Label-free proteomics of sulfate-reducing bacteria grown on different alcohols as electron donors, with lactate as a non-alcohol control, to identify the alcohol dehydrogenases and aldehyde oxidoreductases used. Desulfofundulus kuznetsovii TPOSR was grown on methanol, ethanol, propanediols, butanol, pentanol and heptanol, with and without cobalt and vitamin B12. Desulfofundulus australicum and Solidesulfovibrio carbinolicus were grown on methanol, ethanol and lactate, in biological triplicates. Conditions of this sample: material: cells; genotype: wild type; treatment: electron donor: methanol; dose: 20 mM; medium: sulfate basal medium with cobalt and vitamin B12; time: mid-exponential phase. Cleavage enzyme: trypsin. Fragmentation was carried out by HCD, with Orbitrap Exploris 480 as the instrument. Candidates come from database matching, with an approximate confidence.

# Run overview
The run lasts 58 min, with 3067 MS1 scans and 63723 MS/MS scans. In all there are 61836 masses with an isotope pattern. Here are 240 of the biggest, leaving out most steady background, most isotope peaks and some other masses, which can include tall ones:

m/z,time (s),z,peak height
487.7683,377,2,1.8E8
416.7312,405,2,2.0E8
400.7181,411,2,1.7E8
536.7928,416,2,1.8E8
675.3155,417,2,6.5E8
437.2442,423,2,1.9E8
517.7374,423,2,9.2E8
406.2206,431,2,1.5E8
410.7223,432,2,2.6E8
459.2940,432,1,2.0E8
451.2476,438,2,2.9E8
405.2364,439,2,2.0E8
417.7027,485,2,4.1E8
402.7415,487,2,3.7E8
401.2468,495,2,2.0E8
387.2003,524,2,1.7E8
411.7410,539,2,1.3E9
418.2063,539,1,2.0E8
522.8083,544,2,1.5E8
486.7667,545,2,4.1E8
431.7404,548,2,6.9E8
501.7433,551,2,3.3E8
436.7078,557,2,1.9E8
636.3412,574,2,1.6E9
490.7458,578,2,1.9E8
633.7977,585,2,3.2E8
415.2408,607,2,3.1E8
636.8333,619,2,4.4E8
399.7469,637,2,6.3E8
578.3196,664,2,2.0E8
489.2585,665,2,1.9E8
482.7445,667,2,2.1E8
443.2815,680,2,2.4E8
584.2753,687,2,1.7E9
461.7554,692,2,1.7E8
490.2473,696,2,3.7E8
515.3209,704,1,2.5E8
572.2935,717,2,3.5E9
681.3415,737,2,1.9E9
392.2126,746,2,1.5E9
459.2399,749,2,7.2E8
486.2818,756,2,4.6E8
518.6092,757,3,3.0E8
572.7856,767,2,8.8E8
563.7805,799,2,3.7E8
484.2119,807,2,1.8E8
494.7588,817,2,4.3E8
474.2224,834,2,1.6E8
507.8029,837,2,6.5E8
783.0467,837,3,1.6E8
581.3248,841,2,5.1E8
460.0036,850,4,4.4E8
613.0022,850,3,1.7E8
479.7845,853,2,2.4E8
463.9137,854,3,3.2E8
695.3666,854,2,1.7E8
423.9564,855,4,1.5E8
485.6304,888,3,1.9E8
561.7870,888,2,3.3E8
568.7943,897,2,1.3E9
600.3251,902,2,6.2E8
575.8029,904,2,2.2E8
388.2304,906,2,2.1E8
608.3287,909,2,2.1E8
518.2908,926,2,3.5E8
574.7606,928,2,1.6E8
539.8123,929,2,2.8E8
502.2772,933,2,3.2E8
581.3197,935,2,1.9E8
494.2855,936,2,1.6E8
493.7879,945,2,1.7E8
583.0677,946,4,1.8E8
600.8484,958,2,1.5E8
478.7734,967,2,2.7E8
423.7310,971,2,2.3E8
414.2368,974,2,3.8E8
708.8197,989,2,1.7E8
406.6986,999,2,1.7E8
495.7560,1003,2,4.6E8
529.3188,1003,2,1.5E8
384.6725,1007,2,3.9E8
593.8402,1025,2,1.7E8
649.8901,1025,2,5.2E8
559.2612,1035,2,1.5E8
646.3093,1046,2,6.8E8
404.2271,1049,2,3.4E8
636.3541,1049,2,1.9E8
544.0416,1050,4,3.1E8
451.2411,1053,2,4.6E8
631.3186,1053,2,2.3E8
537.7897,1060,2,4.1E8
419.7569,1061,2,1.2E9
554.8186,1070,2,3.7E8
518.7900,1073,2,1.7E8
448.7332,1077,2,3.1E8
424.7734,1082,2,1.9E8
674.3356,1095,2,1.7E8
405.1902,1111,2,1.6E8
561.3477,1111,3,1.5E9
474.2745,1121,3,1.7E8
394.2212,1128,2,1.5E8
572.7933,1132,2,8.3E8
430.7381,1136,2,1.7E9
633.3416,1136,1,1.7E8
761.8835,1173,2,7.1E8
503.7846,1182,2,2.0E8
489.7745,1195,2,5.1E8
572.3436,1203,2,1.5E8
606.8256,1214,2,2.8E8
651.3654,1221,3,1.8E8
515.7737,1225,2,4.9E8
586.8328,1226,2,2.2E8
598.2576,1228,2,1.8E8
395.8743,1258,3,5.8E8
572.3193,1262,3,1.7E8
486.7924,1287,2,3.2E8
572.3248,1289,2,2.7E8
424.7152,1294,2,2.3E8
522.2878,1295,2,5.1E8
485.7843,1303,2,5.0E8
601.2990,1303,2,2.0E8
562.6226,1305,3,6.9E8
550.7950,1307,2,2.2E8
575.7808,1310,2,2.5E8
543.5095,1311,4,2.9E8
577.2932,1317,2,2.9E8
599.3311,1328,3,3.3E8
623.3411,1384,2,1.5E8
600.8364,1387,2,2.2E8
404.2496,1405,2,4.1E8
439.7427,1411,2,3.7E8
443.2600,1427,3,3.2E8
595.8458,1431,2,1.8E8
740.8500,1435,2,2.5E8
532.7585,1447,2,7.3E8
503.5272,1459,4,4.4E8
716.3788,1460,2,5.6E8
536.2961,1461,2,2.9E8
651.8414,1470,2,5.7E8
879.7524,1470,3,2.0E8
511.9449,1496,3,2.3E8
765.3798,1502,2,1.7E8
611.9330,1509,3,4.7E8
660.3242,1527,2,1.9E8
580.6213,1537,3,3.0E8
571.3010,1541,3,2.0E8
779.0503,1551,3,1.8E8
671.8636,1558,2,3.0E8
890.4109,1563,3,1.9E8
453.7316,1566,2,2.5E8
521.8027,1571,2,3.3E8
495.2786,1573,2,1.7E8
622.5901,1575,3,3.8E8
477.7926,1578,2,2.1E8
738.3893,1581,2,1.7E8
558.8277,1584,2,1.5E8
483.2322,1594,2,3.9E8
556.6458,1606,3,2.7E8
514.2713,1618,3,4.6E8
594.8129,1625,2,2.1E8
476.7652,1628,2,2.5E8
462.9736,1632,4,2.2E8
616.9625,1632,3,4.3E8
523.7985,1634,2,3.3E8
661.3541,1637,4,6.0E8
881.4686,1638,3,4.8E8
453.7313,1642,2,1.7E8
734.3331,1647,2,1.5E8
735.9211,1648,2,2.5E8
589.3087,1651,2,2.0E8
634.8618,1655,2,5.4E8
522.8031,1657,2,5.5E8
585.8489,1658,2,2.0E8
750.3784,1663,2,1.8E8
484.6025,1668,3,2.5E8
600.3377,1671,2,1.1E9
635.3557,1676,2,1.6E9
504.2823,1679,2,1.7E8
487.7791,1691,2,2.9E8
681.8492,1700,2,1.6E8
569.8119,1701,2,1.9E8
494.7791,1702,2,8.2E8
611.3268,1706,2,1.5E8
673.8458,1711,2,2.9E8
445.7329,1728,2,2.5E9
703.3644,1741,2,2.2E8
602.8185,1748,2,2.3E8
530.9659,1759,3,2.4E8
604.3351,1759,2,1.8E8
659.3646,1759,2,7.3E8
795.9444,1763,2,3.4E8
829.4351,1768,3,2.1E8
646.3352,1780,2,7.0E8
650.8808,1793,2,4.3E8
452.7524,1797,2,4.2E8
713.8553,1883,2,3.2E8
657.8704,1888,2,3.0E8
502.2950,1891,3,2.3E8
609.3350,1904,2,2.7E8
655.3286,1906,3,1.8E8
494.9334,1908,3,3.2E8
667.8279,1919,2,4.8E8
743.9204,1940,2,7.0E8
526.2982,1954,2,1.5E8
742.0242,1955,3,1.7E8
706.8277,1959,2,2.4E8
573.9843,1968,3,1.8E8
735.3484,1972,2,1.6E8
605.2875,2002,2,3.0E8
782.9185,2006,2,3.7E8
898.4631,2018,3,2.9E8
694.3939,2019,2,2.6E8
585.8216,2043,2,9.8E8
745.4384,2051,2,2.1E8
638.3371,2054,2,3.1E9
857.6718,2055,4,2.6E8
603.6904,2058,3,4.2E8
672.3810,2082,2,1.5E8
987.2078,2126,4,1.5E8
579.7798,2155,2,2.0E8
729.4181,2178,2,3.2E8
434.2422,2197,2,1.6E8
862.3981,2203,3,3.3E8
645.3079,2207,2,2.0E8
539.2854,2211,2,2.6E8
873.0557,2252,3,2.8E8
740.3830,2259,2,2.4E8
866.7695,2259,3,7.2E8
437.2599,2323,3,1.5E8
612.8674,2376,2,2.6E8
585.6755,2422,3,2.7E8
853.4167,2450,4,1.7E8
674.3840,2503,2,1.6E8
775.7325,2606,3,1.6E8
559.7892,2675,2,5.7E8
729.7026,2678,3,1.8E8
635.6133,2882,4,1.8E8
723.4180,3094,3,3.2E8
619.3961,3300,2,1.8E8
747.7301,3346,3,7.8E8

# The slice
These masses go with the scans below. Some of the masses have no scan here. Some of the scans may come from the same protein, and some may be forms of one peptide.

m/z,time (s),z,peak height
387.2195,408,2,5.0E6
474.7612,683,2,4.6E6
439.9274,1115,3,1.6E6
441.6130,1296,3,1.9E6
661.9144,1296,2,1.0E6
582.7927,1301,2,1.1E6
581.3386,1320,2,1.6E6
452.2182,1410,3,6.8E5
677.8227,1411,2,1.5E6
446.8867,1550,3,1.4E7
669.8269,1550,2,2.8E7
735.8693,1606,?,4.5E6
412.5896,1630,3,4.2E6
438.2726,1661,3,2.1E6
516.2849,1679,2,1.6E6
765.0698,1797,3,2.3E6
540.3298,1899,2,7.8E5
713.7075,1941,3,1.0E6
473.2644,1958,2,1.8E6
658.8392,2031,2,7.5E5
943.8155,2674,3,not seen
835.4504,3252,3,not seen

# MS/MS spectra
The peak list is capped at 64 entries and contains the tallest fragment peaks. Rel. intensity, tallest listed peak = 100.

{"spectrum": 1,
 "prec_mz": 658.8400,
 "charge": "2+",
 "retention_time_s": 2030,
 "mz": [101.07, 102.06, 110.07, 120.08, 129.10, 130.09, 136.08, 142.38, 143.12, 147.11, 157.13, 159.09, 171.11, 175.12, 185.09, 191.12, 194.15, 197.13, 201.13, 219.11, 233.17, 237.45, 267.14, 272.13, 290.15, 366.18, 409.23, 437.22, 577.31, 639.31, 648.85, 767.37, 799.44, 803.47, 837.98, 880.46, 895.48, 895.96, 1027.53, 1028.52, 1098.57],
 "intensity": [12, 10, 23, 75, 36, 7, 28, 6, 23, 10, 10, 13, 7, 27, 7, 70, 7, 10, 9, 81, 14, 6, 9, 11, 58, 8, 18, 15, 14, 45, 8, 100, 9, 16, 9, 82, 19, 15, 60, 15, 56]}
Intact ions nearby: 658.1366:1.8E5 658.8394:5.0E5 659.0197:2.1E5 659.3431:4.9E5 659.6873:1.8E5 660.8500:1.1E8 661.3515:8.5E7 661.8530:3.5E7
Marked peaks:
* 101.07 = imm. Q
* 102.06 = imm. E
* 120.08 = imm. F
* 175.12 = y1
* 191.12 = a2
* 219.11 = b2
* 290.15 = b3
* 366.18 = int FAF
* 409.23 = a4
* 437.22 = b4
* 639.31 = y5
* 767.37 = y6
* 880.46 = y7
* 1027.53 = y8
* 1098.57 = y9
Ranking:
1. AFAFIQSETFR: secure, 99%
From: Damage-control phosphatase ARMT1-like metal-binding domain-containing protein (C3Y92_06435, A0A4P6HJ70, Solidesulfovibrio carbinolicus)

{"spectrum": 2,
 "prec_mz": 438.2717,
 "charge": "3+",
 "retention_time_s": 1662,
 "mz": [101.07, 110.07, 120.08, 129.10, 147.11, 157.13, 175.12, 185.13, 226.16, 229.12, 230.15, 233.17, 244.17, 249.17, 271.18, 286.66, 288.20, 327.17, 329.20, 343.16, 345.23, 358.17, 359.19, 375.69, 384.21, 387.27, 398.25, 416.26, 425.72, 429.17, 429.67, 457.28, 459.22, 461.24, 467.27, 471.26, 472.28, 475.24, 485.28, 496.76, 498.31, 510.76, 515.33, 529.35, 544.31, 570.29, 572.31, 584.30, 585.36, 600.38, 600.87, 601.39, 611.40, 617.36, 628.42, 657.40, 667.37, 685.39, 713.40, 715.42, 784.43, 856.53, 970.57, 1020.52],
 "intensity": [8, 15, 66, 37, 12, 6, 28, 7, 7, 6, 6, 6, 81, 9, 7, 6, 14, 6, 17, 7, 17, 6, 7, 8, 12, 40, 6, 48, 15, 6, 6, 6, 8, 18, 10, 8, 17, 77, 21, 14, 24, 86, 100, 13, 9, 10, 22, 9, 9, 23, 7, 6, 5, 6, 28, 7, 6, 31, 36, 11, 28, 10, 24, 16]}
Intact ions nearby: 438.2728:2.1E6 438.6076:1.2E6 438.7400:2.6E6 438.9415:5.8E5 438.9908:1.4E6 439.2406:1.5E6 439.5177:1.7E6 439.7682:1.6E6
Marked peaks:
* 101.07 = imm. Q
* 175.12 = y1
* 271.18 = y2-NH3
* 286.66 = b5^2
* 288.20 = y2
* 343.16 = int NDL
* 387.27 = y3
* 457.28 = b4
* 459.22 = int TKND
* 471.26 = int KNDL
* 498.31 = y4-NH3
* 515.33 = y4
* 544.31 = a5
* 572.31 = b5
* 611.40 = y5-NH3
* 628.42 = y5
* 657.40 = a6
* 685.39 = b6
* 856.53 = y7
* 970.57 = y8
Ranking:
1. ITKNDLLQVIR: secure, 99%
From: Damage-control phosphatase ARMT1-like metal-binding domain-containing protein (C3Y92_06435, A0A4P6HJ70, Solidesulfovibrio carbinolicus)
Probably co-isolated: HMDRLPQAAFIIDPK, charge 4, m/z 438.74; its peaks: y1 147.11, y2 244.17, y3 359.19, y4 472.28, y5 585.36, b9 1020.52

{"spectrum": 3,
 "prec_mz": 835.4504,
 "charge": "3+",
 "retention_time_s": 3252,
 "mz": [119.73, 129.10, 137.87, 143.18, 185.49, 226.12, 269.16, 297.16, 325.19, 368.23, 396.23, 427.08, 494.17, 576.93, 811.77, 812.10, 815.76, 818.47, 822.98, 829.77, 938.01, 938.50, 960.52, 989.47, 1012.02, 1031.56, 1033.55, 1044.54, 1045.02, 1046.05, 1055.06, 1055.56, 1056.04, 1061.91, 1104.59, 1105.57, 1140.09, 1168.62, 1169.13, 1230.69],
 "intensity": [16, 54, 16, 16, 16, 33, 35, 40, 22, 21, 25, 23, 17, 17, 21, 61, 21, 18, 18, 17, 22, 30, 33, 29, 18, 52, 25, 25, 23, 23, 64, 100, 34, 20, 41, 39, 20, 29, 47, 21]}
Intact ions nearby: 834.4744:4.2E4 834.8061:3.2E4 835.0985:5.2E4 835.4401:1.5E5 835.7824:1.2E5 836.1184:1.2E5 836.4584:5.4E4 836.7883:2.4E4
Marked peaks:
* 226.12 = b3
* 269.16 = a4
* 297.16 = b4
* 325.19 = int PGAV
* 368.23 = a5
* 396.23 = b5
* 829.77 = parent-NH3^3
* 938.01 = y17^2
* 960.52 = y8
* 1031.56 = y9
* 1046.05 = y19-H2O^2
* 1055.06 = y19^2
* 1055.56 = y19^2+i
* 1104.59 = y20^2
* 1140.09 = y21^2
* 1168.62 = y22^2
* 1169.13 = y22^2+i
* 1230.69 = y11
Ranking:
1. APGAVSFTEAEITAKAEEIILGMR: probable, 90%
From: Damage-control phosphatase ARMT1-like metal-binding domain-containing protein (C3Y92_06435, A0A4P6HJ70, Solidesulfovibrio carbinolicus)

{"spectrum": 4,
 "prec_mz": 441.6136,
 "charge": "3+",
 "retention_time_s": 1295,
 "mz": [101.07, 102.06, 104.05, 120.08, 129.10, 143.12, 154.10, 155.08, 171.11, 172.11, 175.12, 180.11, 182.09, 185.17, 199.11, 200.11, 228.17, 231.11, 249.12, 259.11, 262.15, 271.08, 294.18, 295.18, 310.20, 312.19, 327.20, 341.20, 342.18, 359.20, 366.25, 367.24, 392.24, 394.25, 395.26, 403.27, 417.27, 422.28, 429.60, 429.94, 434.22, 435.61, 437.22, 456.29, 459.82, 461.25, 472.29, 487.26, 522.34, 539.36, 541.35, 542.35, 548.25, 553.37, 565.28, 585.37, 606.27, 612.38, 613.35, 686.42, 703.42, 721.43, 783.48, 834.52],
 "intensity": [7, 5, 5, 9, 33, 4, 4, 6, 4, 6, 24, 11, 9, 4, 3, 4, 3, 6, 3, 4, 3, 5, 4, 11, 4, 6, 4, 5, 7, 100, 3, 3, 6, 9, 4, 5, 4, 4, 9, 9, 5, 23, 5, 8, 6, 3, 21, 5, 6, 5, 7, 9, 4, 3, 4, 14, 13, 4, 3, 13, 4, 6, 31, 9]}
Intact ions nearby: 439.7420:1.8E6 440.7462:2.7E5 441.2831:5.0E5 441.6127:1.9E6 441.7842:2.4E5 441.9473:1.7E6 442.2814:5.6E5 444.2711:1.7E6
Marked peaks:
* 101.07 = a1
* 171.11 = int PT-CO
* 172.11 = a2
* 175.12 = y1
* 180.11 = y3^2
* 182.09 = b2-H2O
* 199.11 = int PT
* 200.11 = b2
* 228.17 = int VK
* 262.15 = y2
* 294.18 = int PTL-H2O
* 295.18 = b3-H2O
* 310.20 = b6-H2O^2
* 312.19 = int PTL
* 327.20 = int KPT
* 341.20 = y3-H2O
* 342.18 = y3-NH3
* 359.20 = y3
* 392.24 = y7^2
* 394.25 = b4-H2O
* 417.27 = b8-H2O^2
* 435.61 = parent-H2O^3
* 456.29 = y8^2
* 472.29 = y4
* 522.34 = b5-H2O
* 585.37 = y5
* 686.42 = y6
* 721.43 = b7-NH3
* 783.48 = y7
* 834.52 = b8-NH3
Ranking:
1. QALVKPTLIPSR: secure, 99%
From: Damage-control phosphatase ARMT1-like metal-binding domain-containing protein (C3Y92_06435, A0A4P6HJ70, Solidesulfovibrio carbinolicus)

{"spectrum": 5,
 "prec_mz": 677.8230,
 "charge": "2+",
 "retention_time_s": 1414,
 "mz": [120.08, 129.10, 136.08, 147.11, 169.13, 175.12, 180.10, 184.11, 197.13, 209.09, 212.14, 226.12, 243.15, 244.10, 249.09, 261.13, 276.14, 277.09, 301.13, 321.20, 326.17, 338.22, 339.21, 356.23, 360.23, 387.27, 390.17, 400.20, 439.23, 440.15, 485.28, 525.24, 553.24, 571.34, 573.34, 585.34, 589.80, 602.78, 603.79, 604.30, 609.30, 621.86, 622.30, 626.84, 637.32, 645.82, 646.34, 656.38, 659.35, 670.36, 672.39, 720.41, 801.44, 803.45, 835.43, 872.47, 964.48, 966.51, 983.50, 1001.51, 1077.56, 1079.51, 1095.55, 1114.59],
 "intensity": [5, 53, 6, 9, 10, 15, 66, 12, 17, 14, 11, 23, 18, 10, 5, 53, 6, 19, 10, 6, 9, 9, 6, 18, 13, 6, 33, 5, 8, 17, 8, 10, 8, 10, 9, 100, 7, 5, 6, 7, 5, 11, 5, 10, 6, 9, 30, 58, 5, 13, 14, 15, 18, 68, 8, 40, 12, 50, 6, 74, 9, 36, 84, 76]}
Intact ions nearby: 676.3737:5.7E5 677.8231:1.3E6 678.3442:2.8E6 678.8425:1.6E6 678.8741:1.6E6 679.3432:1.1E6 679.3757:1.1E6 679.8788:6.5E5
Marked peaks:
* 120.08 = imm. F
* 175.12 = y1
* 212.14 = b2-CH4SO
* 276.14 = b2
* 387.27 = y3
* 485.28 = y4-NH3
* 573.34 = y5
* 604.30 = y10^2
* 645.82 = parent-CH4SO^2
* 720.41 = y6
* 835.43 = y7
* 964.48 = y8
* 1079.51 = y9
Ranking:
1. M[Oxidation]KDEDFADVIR: probable, 90%
From: 3-oxoacyl-[acyl-carrier-protein] reductase (fabG, A0A4P6HGW4, Solidesulfovibrio carbinolicus)

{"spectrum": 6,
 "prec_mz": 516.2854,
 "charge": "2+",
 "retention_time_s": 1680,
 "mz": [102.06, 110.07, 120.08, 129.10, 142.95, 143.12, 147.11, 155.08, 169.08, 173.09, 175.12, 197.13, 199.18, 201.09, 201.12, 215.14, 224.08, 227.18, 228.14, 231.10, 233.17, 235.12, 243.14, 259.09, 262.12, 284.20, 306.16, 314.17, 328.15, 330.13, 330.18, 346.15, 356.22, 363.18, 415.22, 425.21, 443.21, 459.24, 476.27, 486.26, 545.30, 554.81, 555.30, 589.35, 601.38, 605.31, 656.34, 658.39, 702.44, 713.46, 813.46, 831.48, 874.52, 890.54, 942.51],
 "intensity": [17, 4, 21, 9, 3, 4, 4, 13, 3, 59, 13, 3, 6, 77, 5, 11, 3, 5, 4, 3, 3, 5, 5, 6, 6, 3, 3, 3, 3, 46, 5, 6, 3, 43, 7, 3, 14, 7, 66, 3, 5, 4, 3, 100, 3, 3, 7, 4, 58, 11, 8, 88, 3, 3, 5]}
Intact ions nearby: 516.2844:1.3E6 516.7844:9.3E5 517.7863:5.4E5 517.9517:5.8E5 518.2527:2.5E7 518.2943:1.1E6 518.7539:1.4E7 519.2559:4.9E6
Marked peaks:
* 102.06 = imm. E
* 173.09 = a2
* 175.12 = y1
* 199.18 = int II-CO
* 201.09 = b2
* 215.14 = int EI-CO
* 227.18 = int II
* 231.10 = int EE-CO
* 243.14 = int EI
* 259.09 = int EE
* 284.20 = int ILG
* 306.16 = y2
* 330.13 = b3
* 346.15 = y3-NH3
* 356.22 = int EII
* 363.18 = y3
* 425.21 = b4-H2O
* 443.21 = b4
* 459.24 = y4-NH3
* 476.27 = y4
* 589.35 = y5
* 702.44 = y6
* 813.46 = y7-H2O
* 831.48 = y7
* 942.51 = y8-H2O
Ranking:
1. AEEIILGMR: secure, 99%
From: Damage-control phosphatase ARMT1-like metal-binding domain-containing protein (C3Y92_06435, A0A4P6HJ70, Solidesulfovibrio carbinolicus)

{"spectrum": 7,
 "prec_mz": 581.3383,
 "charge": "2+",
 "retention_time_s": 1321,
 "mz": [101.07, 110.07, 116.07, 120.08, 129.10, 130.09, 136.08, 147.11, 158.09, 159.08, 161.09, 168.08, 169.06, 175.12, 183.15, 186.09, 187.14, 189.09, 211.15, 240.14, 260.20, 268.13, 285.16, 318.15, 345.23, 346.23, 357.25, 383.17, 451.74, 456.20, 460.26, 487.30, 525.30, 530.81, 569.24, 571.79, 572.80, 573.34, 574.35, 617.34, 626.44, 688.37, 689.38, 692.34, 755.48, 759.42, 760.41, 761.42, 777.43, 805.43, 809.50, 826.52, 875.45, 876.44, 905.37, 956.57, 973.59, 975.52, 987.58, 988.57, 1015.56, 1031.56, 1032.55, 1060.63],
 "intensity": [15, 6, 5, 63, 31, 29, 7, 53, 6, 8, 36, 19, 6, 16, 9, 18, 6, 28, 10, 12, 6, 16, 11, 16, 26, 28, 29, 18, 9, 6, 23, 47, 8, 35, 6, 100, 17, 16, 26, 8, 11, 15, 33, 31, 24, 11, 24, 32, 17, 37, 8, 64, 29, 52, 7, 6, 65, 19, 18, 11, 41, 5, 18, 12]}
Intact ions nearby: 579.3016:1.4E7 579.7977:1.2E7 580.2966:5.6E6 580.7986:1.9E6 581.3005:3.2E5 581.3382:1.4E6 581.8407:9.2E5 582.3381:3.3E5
Marked peaks:
* 120.08 = imm. F
* 129.10 = y1-H2O
* 130.09 = y1-NH3
* 147.11 = y1
* 161.09 = a2
* 189.09 = b2
* 260.20 = y2
* 318.15 = b3-H2O
* 357.25 = y3
* 451.74 = b8^2
* 487.30 = y8^2
* 530.81 = y9^2
* 626.44 = y5
* 692.34 = b6
* 755.48 = y6
* 777.43 = a7
* 805.43 = b7
* 826.52 = y7
* 973.59 = y8
* 1015.56 = b9
Ranking:
1. TSFAERIPLK: secure, 99%
From: 3-oxoacyl-[acyl-carrier-protein] reductase (fabG, A0A4P6HGW4, Solidesulfovibrio carbinolicus)

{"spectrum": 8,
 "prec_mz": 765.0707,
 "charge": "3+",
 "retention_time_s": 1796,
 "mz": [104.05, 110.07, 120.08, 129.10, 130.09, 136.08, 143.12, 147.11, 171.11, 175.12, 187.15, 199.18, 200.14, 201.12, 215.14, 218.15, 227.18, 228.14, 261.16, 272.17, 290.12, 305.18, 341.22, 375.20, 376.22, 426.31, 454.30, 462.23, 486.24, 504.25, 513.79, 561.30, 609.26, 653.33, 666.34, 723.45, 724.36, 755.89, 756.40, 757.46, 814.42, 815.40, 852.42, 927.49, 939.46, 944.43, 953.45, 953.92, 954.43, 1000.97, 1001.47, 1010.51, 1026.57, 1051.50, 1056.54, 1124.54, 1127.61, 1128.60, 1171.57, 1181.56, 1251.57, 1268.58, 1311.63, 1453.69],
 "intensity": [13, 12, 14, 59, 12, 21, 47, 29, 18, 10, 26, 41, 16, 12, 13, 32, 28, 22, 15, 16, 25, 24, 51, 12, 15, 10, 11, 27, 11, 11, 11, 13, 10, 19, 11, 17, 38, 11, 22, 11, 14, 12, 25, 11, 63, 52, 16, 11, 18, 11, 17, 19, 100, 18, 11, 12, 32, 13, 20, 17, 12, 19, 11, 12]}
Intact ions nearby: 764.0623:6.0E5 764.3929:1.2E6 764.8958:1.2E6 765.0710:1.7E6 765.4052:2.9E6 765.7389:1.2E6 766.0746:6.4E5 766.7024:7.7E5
Marked peaks:
* 129.10 = y1-H2O
* 130.09 = y1-NH3
* 136.08 = imm. Y
* 147.11 = y1
* 199.18 = a2
* 200.14 = y2-H2O
* 201.12 = y2-NH3
* 218.15 = y2
* 227.18 = b2
* 305.18 = y3
* 341.22 = b3
* 376.22 = y4
* 426.31 = a4
* 454.30 = b4
* 653.33 = y6
* 723.45 = b7-H2O
* 724.36 = y7
* 852.42 = y8
* 939.46 = y9
* 1010.51 = y10
* 1124.54 = y11
* 1181.56 = y12
* 1251.57 = y13-NH3
* 1268.58 = y13
* 1453.69 = y15
Ranking:
1. IINITSVVGQSGNASQANYASAK: secure, 99%
From: 3-oxoacyl-[acyl-carrier-protein] reductase (fabG, A0A4P6HGW4, Solidesulfovibrio carbinolicus)
Probably co-isolated: TGMLTPSQESLIPR, charge 2, m/z 765.41; its peaks: y1 175.12, y2 272.17, b3 290.12, b5 504.25, y9 1026.57, y10 1127.61

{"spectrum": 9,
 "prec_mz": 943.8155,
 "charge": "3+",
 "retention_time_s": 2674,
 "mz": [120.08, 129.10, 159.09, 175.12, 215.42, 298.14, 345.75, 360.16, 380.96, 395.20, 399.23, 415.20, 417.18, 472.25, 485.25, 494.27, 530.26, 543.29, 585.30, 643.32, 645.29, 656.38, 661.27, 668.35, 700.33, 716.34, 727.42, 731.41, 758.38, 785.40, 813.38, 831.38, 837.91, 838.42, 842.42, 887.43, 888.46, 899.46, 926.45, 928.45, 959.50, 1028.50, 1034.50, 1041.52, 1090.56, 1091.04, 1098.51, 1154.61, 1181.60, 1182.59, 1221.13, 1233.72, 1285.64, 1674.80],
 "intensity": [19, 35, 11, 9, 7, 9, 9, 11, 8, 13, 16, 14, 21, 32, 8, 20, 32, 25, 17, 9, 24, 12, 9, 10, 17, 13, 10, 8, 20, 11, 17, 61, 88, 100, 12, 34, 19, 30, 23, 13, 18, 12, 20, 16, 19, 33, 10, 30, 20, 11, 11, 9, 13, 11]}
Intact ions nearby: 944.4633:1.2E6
Marked peaks:
* 120.08 = imm. F
* 175.12 = y1
* 360.16 = y7^2
* 395.20 = int PPEA
* 494.27 = int PPEAV
* 837.91 = y16^2
* 838.42 = y16^2+i
* 887.43 = y9
* 928.45 = b10
* 1034.50 = y10
* 1041.52 = b11
* 1154.61 = b12
* 1674.80 = y16
Ranking:
1. DAAAKDDAGLLIPPEAVFFPADAGDVSR at M+1: probable, 90%
From: FAD/FMN-containing dehydrogenase (C3Y92_06635, A0A4P6HIN6, Solidesulfovibrio carbinolicus)

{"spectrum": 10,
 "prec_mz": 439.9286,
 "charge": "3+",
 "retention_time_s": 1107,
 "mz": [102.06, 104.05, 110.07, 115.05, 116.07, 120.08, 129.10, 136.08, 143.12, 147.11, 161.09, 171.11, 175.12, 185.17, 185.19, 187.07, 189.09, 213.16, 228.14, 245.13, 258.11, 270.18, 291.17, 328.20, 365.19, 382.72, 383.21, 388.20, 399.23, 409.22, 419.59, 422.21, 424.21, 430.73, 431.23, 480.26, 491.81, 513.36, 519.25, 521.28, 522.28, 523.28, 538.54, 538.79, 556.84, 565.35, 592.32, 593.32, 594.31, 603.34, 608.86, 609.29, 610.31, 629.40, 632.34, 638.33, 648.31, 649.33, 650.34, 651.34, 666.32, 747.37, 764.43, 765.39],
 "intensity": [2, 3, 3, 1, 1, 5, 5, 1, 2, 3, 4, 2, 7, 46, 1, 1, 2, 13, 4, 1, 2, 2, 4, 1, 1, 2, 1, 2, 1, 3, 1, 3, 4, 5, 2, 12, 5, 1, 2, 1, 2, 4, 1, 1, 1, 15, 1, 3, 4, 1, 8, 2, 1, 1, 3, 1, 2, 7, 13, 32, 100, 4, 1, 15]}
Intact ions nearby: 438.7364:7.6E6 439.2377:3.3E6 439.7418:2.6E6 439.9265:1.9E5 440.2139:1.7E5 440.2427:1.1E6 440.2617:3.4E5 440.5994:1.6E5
Compared with scan 7, the neutral mass is about 156.10 Da heavier. Shared peaks include scan 7's b2. Shifted by that mass, divided by the ion's charge: that scan's y3 to 513.36 (y4 here), y8^2 to 565.35 (y9^2 here), y9^2 to 608.86 (y10^2 here).
Marked peaks:
* 102.06 = imm. E
* 120.08 = imm. F
* 161.09 = a2
* 175.12 = y1
* 189.09 = b2
* 491.81 = y8^2
* 513.36 = y4
* 556.84 = y9-NH3^2
* 565.35 = y9^2
* 608.86 = y10^2
Ranking:
1. TSFAERIPLKR: probable, 90%
From: 3-oxoacyl-[acyl-carrier-protein] reductase (fabG, A0A4P6HGW4, Solidesulfovibrio carbinolicus)

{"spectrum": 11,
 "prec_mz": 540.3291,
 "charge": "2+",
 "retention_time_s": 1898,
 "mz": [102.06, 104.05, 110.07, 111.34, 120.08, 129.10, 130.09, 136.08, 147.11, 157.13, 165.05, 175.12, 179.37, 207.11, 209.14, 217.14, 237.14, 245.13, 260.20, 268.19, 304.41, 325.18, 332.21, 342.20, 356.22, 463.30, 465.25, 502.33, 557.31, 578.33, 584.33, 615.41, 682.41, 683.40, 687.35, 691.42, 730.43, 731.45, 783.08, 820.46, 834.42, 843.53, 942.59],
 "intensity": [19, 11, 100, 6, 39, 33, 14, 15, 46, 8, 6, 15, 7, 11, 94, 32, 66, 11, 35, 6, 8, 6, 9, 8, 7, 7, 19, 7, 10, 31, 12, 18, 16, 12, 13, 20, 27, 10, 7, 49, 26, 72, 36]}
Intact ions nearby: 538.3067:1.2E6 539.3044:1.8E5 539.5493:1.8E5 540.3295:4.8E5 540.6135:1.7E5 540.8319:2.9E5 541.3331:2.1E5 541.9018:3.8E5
Marked peaks:
* 102.06 = imm. E
* 110.07 = imm. H
* 129.10 = y1-H2O
* 130.09 = y1-NH3
* 147.11 = y1
* 209.14 = a2
* 237.14 = b2
* 260.20 = y2
* 332.21 = b3-H2O
* 342.20 = int LDL
* 356.22 = int LLE
* 465.25 = b4
* 502.33 = y4
* 578.33 = b5
* 615.41 = y5
* 691.42 = b6
* 730.43 = y6
* 820.46 = b7
* 843.53 = y7
* 942.59 = y8
Ranking:
1. HVLDLLELK: secure, 99%
From: Damage-control phosphatase ARMT1-like metal-binding domain-containing protein (C3Y92_06435, A0A4P6HJ70, Solidesulfovibrio carbinolicus)

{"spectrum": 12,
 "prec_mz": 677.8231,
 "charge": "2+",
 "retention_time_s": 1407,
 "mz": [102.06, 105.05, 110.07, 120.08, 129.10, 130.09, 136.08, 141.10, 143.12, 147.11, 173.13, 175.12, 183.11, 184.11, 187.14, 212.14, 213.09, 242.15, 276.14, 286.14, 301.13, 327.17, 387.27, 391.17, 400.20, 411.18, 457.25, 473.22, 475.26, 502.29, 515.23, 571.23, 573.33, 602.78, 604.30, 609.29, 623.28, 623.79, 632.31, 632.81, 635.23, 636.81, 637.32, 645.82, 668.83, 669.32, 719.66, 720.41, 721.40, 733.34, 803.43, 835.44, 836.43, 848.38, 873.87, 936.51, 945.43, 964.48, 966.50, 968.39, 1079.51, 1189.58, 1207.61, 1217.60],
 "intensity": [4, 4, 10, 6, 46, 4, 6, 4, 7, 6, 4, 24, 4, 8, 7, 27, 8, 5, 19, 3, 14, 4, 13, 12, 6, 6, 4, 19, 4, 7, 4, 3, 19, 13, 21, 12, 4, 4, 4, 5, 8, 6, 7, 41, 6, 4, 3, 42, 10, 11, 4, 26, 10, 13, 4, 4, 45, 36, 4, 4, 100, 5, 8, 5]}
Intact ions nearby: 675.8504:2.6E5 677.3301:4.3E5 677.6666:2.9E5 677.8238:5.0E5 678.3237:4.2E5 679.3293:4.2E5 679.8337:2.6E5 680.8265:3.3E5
Same precursor as scan 5 and at about the same time. Shared peaks include scan 5's y1, y3, y5, y6, y7, y8, y9 and y10^2.
Marked peaks:
* 102.06 = imm. E
* 120.08 = imm. F
* 175.12 = y1
* 212.14 = b2-CH4SO
* 276.14 = b2
* 286.14 = int ADV
* 327.17 = b3-CH4SO
* 387.27 = y3
* 391.17 = b3
* 502.29 = y4
* 573.33 = y5
* 604.30 = y10^2
* 635.23 = b5
* 645.82 = parent-CH4SO^2
* 668.83 = parent-H2O^2
* 669.32 = parent-NH3^2
* 720.41 = y6
* 835.44 = y7
* 964.48 = y8
* 968.39 = b8
* 1079.51 = y9
* 1189.58 = y10-H2O
* 1207.61 = y10
Ranking:
1. M[Oxidation]KDEDFADVIR: secure, 99%
From: 3-oxoacyl-[acyl-carrier-protein] reductase (fabG, A0A4P6HGW4, Solidesulfovibrio carbinolicus)

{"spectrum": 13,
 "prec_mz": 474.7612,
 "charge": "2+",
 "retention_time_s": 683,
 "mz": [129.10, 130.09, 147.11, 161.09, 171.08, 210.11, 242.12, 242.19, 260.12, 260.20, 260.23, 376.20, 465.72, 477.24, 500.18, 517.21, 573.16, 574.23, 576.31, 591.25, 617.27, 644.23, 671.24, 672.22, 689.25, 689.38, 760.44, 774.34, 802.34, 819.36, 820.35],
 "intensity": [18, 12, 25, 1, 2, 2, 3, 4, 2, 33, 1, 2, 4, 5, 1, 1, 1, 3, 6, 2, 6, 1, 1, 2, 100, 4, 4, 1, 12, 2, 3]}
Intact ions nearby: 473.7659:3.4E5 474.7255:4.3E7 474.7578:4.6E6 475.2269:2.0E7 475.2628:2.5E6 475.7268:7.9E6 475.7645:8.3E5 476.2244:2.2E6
Marked peaks:
* 161.09 = a2
* 171.08 = b2-H2O
* 242.12 = b3-H2O
* 260.12 = b3
* 376.20 = y4
* 477.24 = y5
* 576.31 = y6
* 760.44 = y8
Ranking:
1. STALVTGGSR: probable, 90%
From: 3-oxoacyl-[acyl-carrier-protein] reductase (fabG, A0A4P6HGW4, Solidesulfovibrio carbinolicus)

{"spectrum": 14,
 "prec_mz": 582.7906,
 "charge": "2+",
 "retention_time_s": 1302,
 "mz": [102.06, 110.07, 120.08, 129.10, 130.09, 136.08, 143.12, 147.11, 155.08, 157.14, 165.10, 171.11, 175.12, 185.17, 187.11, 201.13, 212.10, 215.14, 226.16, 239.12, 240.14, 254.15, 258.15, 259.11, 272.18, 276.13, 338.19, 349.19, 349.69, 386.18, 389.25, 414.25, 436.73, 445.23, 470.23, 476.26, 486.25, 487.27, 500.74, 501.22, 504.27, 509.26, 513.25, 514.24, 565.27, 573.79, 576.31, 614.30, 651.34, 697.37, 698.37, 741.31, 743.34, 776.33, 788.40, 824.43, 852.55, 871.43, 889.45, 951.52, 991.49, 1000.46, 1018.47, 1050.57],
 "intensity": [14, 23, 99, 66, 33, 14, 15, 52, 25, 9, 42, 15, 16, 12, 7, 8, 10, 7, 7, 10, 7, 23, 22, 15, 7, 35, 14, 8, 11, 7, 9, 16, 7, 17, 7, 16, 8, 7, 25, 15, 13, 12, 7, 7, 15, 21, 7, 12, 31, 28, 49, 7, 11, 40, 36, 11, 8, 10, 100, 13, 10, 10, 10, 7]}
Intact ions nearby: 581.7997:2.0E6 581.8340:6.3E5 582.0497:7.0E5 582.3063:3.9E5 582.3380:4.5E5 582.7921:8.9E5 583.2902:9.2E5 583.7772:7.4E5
Marked peaks:
* 102.06 = imm. E
* 110.07 = imm. H
* 120.08 = imm. F
* 129.10 = y1-H2O
* 130.09 = y1-NH3
* 147.11 = y1
* 239.12 = int TH
* 258.15 = y2-H2O
* 259.11 = b2-NH3
* 276.13 = b2
* 349.19 = a3
* 386.18 = y6-NH3^2
* 389.25 = y3
* 445.23 = y7^2
* 486.25 = y4-H2O
* 500.74 = y8-NH3^2
* 501.22 = b8-NH3^2
* 504.27 = y4
* 509.26 = y8^2
* 513.25 = int HFDI
* 514.24 = b4
* 573.79 = parent-H2O^2
* 651.34 = y5
* 776.33 = b6
* 788.40 = y6
* 871.43 = y7-H2O
* 889.45 = y7
* 1000.46 = b8-H2O
* 1018.47 = b8
Ranking:
1. FQTHFDIEK: secure, 99%
From: Damage-control phosphatase ARMT1-like metal-binding domain-containing protein (C3Y92_06435, A0A4P6HJ70, Solidesulfovibrio carbinolicus)

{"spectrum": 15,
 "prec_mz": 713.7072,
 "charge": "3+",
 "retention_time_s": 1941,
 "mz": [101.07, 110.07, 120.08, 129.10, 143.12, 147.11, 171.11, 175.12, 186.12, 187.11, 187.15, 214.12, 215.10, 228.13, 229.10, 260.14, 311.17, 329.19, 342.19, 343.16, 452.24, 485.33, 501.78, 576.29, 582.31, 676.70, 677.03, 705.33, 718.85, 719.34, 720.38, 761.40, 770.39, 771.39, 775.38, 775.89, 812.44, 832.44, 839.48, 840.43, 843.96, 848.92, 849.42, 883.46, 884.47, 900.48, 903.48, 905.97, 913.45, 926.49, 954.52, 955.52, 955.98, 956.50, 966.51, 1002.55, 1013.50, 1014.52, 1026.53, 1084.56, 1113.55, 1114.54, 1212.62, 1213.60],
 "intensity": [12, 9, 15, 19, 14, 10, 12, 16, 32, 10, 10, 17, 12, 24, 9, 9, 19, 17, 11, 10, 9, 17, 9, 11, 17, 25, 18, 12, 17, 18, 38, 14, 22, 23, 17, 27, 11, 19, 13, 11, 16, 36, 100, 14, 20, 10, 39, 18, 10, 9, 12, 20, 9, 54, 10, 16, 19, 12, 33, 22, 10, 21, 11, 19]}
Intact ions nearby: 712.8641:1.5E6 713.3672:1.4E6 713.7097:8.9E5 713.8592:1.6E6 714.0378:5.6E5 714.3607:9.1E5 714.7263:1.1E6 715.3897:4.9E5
Marked peaks:
* 101.07 = imm. Q
* 120.08 = imm. F
* 175.12 = y1
* 228.13 = b2
* 311.17 = b3-H2O
* 329.19 = b3
* 718.85 = y12^2
* 719.34 = y12^2+i
* 720.38 = y5
* 775.38 = y13^2
* 848.92 = y14^2
* 849.42 = y14^2+i
* 955.98 = y16^2
Ranking:
1. LNTIFLTQSGLDDPYRER at M+1: probable, 90%
From: Damage-control phosphatase ARMT1-like metal-binding domain-containing protein (C3Y92_06435, A0A4P6HJ70, Solidesulfovibrio carbinolicus)

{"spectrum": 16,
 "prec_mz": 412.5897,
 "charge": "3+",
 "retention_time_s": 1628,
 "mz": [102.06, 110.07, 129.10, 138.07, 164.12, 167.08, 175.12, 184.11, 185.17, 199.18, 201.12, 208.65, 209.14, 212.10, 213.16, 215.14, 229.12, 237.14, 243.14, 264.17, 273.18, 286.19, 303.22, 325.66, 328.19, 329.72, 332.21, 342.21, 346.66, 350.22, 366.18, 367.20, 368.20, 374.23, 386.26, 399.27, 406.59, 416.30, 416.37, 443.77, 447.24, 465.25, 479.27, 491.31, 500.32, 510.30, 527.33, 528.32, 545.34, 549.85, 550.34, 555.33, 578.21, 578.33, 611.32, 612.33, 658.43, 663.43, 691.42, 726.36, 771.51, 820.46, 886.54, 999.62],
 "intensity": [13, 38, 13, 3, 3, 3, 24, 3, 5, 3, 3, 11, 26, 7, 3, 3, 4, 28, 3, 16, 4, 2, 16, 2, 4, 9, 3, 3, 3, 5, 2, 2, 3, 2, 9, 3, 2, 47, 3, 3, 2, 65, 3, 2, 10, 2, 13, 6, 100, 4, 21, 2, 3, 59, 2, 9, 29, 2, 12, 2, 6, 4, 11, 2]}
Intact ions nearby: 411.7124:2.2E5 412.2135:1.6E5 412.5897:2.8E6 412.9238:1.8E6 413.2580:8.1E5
Compared with scan 11, the neutral mass is about 156.10 Da heavier. Recurring here: scan 11's b2, b4, b5, b6 and b7. Shifted by that mass: scan 11's y1 to 303.22 (y2 here), y2 to 416.30 (y3 here), y4 to 658.43 (y5 here), y5 to 771.51 (y6 here), y6 to 886.54 (y7 here).
Marked peaks:
* 102.06 = imm. E
* 110.07 = imm. H
* 175.12 = y1
* 185.17 = int VL-CO
* 201.12 = int LD-CO
* 208.65 = y3^2
* 209.14 = a2
* 213.16 = int VL
* 215.14 = int LE-CO
* 229.12 = int LD
* 237.14 = b2
* 243.14 = int LE
* 264.17 = y4-H2O^2
* 273.18 = y4^2
* 286.19 = y2-NH3
* 303.22 = y2
* 328.19 = int VLD
* 329.72 = y5^2
* 332.21 = b3-H2O
* 342.21 = int LDL
* 350.22 = b3
* 386.26 = y6^2
* 399.27 = y3-NH3
* 406.59 = parent-H2O^3
* 416.30 = y3
* 443.77 = y7^2
* 447.24 = b4-H2O
* 465.25 = b4
* 491.31 = y8-H2O^2
* 500.32 = y8^2
* 527.33 = y4-H2O
* 545.34 = y4
* 549.85 = y9^2
* 550.34 = a5
* 578.33 = b5
* 658.43 = y5
* 663.43 = a6
* 691.42 = b6
* 771.51 = y6
* 820.46 = b7
* 886.54 = y7
* 999.62 = y8
Ranking:
1. HVLDLLELKR: secure, 99%
From: Damage-control phosphatase ARMT1-like metal-binding domain-containing protein (C3Y92_06435, A0A4P6HJ70, Solidesulfovibrio carbinolicus)

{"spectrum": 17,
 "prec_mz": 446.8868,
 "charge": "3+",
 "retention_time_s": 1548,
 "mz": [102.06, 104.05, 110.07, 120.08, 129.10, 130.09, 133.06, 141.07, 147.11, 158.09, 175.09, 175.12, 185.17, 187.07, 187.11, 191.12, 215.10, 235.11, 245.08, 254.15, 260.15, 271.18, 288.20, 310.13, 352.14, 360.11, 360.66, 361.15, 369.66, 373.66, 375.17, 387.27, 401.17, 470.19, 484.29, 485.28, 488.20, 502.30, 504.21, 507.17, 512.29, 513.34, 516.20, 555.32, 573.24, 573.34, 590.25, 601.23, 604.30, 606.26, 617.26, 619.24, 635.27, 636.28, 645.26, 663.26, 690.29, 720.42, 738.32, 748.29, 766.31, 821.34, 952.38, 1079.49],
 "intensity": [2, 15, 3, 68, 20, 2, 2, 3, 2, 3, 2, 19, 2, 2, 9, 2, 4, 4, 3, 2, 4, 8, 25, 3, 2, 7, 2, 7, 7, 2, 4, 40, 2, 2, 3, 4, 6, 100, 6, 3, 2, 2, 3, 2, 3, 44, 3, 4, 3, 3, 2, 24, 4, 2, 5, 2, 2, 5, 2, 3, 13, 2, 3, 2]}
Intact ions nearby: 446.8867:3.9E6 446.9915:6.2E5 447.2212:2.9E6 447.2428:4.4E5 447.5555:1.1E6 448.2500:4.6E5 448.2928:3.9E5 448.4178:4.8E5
Against scan 5, the neutral mass is about 15.99 Da lighter. Recurring here: scan 5's y1, y3, y5, y9 and y10^2. Moved by the same mass: that scan's b2 to 260.15.
Marked peaks:
* 102.06 = imm. E
* 104.05 = imm. M
* 120.08 = imm. F
* 158.09 = y1-NH3
* 175.12 = y1
* 187.07 = int AD
* 187.11 = int DV-CO
* 215.10 = int DV
* 245.08 = int DE
* 260.15 = b2
* 271.18 = y2-NH3
* 288.20 = y2
* 310.13 = b5^2
* 360.11 = int DED
* 375.17 = b3
* 387.27 = y3
* 484.29 = y4-H2O
* 485.28 = y4-NH3
* 488.20 = int KDED
* 502.30 = y4
* 504.21 = b4
* 507.17 = int DEDF
* 555.32 = y5-H2O
* 573.34 = y5
* 601.23 = b5-H2O
* 604.30 = y10^2
* 619.24 = b5
* 738.32 = a6
* 766.31 = b6
* 952.38 = b8
* 1079.49 = y9
Ranking:
1. MKDEDFADVIR: secure, 99%
From: 3-oxoacyl-[acyl-carrier-protein] reductase (fabG, A0A4P6HGW4, Solidesulfovibrio carbinolicus)

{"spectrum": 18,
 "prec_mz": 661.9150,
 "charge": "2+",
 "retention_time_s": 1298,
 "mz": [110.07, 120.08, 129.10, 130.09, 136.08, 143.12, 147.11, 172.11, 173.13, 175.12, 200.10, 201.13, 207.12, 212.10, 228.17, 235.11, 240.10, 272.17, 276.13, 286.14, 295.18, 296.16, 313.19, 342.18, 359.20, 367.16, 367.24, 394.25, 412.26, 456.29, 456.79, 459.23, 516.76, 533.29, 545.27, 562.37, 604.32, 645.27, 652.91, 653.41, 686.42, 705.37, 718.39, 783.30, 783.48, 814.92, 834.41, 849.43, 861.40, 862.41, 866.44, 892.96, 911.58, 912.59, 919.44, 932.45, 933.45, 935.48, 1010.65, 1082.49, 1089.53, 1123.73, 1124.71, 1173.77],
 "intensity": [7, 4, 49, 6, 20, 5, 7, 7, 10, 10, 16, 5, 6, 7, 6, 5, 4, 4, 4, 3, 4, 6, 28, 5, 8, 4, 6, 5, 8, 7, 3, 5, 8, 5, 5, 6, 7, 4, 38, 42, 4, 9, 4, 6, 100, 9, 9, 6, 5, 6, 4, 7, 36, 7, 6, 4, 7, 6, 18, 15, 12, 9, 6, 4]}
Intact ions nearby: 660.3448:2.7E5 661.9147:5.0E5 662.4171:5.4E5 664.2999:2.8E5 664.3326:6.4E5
Same neutral mass as scan 4, in a different charge state and at about the same time. Shared peaks include that scan's b2, y1, y3, y6, y7 and y8^2.
Marked peaks:
* 172.11 = a2
* 175.12 = y1
* 200.10 = b2
* 228.17 = int VK
* 295.18 = b3-H2O
* 296.16 = b3-NH3
* 313.19 = b3
* 342.18 = y3-NH3
* 359.20 = y3
* 394.25 = b4-H2O
* 412.26 = b4
* 456.29 = y8^2
* 562.37 = y10^2
* 652.91 = parent-H2O^2
* 653.41 = parent-NH3^2
* 686.42 = y6
* 783.48 = y7
* 911.58 = y8
* 1010.65 = y9
* 1123.73 = y10
Ranking:
1. QALVKPTLIPSR: secure, 99%
From: Damage-control phosphatase ARMT1-like metal-binding domain-containing protein (C3Y92_06435, A0A4P6HJ70, Solidesulfovibrio carbinolicus)

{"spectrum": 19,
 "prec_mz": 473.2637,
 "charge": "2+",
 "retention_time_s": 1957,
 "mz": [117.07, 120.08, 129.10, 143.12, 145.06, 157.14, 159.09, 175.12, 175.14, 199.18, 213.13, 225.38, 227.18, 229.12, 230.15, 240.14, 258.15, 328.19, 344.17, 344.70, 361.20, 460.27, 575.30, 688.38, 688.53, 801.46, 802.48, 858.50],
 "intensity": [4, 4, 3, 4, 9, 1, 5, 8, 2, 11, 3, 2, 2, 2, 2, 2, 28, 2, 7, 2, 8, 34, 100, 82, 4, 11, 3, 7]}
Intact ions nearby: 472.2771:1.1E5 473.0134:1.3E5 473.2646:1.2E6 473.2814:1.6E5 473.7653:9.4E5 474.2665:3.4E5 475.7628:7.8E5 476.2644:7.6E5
Marked peaks:
* 117.07 = a2
* 145.06 = b2
* 159.09 = imm. W
* 175.12 = y1
* 199.18 = int LI-CO
* 227.18 = int LI
* 229.12 = int ID
* 230.15 = a3
* 240.14 = b3-H2O
* 258.15 = b3
* 344.17 = y2-NH3
* 344.70 = y5^2
* 361.20 = y2
* 460.27 = y3
* 575.30 = y4
* 688.38 = y5
* 801.46 = y6
* 858.50 = y7
Ranking:
1. SGLIDVWR: secure, 99%
From: Damage-control phosphatase ARMT1-like metal-binding domain-containing protein (C3Y92_06435, A0A4P6HJ70, Solidesulfovibrio carbinolicus)

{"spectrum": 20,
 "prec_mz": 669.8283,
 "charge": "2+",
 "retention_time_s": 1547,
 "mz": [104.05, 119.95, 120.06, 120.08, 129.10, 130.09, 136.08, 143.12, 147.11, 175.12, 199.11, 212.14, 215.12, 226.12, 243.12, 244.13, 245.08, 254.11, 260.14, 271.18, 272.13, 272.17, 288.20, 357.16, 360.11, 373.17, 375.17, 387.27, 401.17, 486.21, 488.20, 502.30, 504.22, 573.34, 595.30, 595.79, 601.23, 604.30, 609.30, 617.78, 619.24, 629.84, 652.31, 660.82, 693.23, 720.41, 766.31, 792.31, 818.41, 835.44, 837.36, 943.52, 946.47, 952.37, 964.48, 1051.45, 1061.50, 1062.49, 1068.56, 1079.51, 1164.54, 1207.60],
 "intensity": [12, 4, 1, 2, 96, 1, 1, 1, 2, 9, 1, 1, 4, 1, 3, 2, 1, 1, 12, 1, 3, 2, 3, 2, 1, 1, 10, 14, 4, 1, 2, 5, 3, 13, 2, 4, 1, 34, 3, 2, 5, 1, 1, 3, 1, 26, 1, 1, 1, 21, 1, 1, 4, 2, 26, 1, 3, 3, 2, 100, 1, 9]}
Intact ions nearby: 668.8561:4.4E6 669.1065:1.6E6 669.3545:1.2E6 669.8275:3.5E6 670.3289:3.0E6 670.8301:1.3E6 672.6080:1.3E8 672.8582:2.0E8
The same neutral mass as scan 17, in a different charge state and at about the same time. Shared peaks include scan 17's b8, y1, y2, y3, y4, y5, y9 and y10^2.
Marked peaks:
* 104.05 = imm. M
* 120.08 = imm. F
* 175.12 = y1
* 243.12 = b2-NH3
* 244.13 = int KD
* 245.08 = int DE
* 260.14 = b2
* 271.18 = y2-NH3
* 288.20 = y2
* 357.16 = b3-H2O
* 360.11 = int DED
* 373.17 = int KDE
* 375.17 = b3
* 387.27 = y3
* 486.21 = b4-H2O
* 488.20 = int KDED
* 502.30 = y4
* 504.22 = b4
* 573.34 = y5
* 595.30 = y10-H2O^2
* 595.79 = y10-NH3^2
* 601.23 = b5-H2O
* 604.30 = y10^2
* 619.24 = b5
* 660.82 = parent-H2O^2
* 720.41 = y6
* 766.31 = b6
* 818.41 = y7-NH3
* 835.44 = y7
* 837.36 = b7
* 946.47 = y8-H2O
* 952.37 = b8
* 964.48 = y8
* 1051.45 = b9
* 1061.50 = y9-H2O
* 1062.49 = y9-NH3
* 1079.51 = y9
* 1207.60 = y10
Ranking:
1. MKDEDFADVIR: secure, 99%
From: 3-oxoacyl-[acyl-carrier-protein] reductase (fabG, A0A4P6HGW4, Solidesulfovibrio carbinolicus)

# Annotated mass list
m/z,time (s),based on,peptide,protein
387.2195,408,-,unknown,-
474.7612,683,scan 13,STALVTGGSR,fabG
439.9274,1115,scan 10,TSFAERIPLKR,fabG
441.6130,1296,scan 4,QALVKPTLIPSR,Damage-control phosphatase ARMT1-like metal-binding domain-containing protein (A0A4P6HJ70)
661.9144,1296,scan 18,QALVKPTLIPSR,Damage-control phosphatase ARMT1-like metal-binding domain-containing protein (A0A4P6HJ70)
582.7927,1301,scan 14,FQTHFDIEK,Damage-control phosphatase ARMT1-like metal-binding domain-containing protein (A0A4P6HJ70)
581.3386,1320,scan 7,TSFAERIPLK,fabG
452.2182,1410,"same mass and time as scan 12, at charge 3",M[Oxidation]KDEDFADVIR,fabG
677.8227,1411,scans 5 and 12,M[Oxidation]KDEDFADVIR,fabG
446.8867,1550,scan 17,MKDEDFADVIR,fabG
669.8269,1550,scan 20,MKDEDFADVIR,fabG
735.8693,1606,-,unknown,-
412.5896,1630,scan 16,HVLDLLELKR,Damage-control phosphatase ARMT1-like metal-binding domain-containing protein (A0A4P6HJ70)
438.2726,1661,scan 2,ITKNDLLQVIR,Damage-control phosphatase ARMT1-like metal-binding domain-containing protein (A0A4P6HJ70)
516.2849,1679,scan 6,AEEIILGMR,Damage-control phosphatase ARMT1-like metal-binding domain-containing protein (A0A4P6HJ70)
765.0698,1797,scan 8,IINITSVVGQSGNASQANYASAK,fabG
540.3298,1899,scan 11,HVLDLLELK,Damage-control phosphatase ARMT1-like metal-binding domain-containing protein (A0A4P6HJ70)
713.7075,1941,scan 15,LNTIFLTQSGLDDPYRER at M+1,Damage-control phosphatase ARMT1-like metal-binding domain-containing protein (A0A4P6HJ70)
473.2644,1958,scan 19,SGLIDVWR,Damage-control phosphatase ARMT1-like metal-binding domain-containing protein (A0A4P6HJ70)
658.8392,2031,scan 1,AFAFIQSETFR,Damage-control phosphatase ARMT1-like metal-binding domain-containing protein (A0A4P6HJ70)
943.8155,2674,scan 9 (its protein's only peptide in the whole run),DAAAKDDAGLLIPPEAVFFPADAGDVSR at M+1,FAD/FMN-containing dehydrogenase (A0A4P6HIN6) (rests on one peptide)
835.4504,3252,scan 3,APGAVSFTEAEITAKAEEIILGMR,Damage-control phosphatase ARMT1-like metal-binding domain-containing protein (A0A4P6HJ70)

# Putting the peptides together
- Scans 1, 2, 3, 4, 6, 11, 14, 15, 16, 18 and 19: 10 peptides of Damage-control phosphatase ARMT1-like metal-binding domain-containing protein (C3Y92_06435, A0A4P6HJ70, Solidesulfovibrio carbinolicus). These scans cover residues 122-133, 138-155, 163-173, 194-203, 320-330, 405-428 and 500-516 of its 586 residues.
- Scans 5, 7, 8, 10, 12, 13, 17 and 20: 5 peptides of 3-oxoacyl-[acyl-carrier-protein] reductase (fabG, A0A4P6HGW4, Solidesulfovibrio carbinolicus). These scans cover residues 2-11, 97-107, 132-154 and 197-207 of its 242 residues.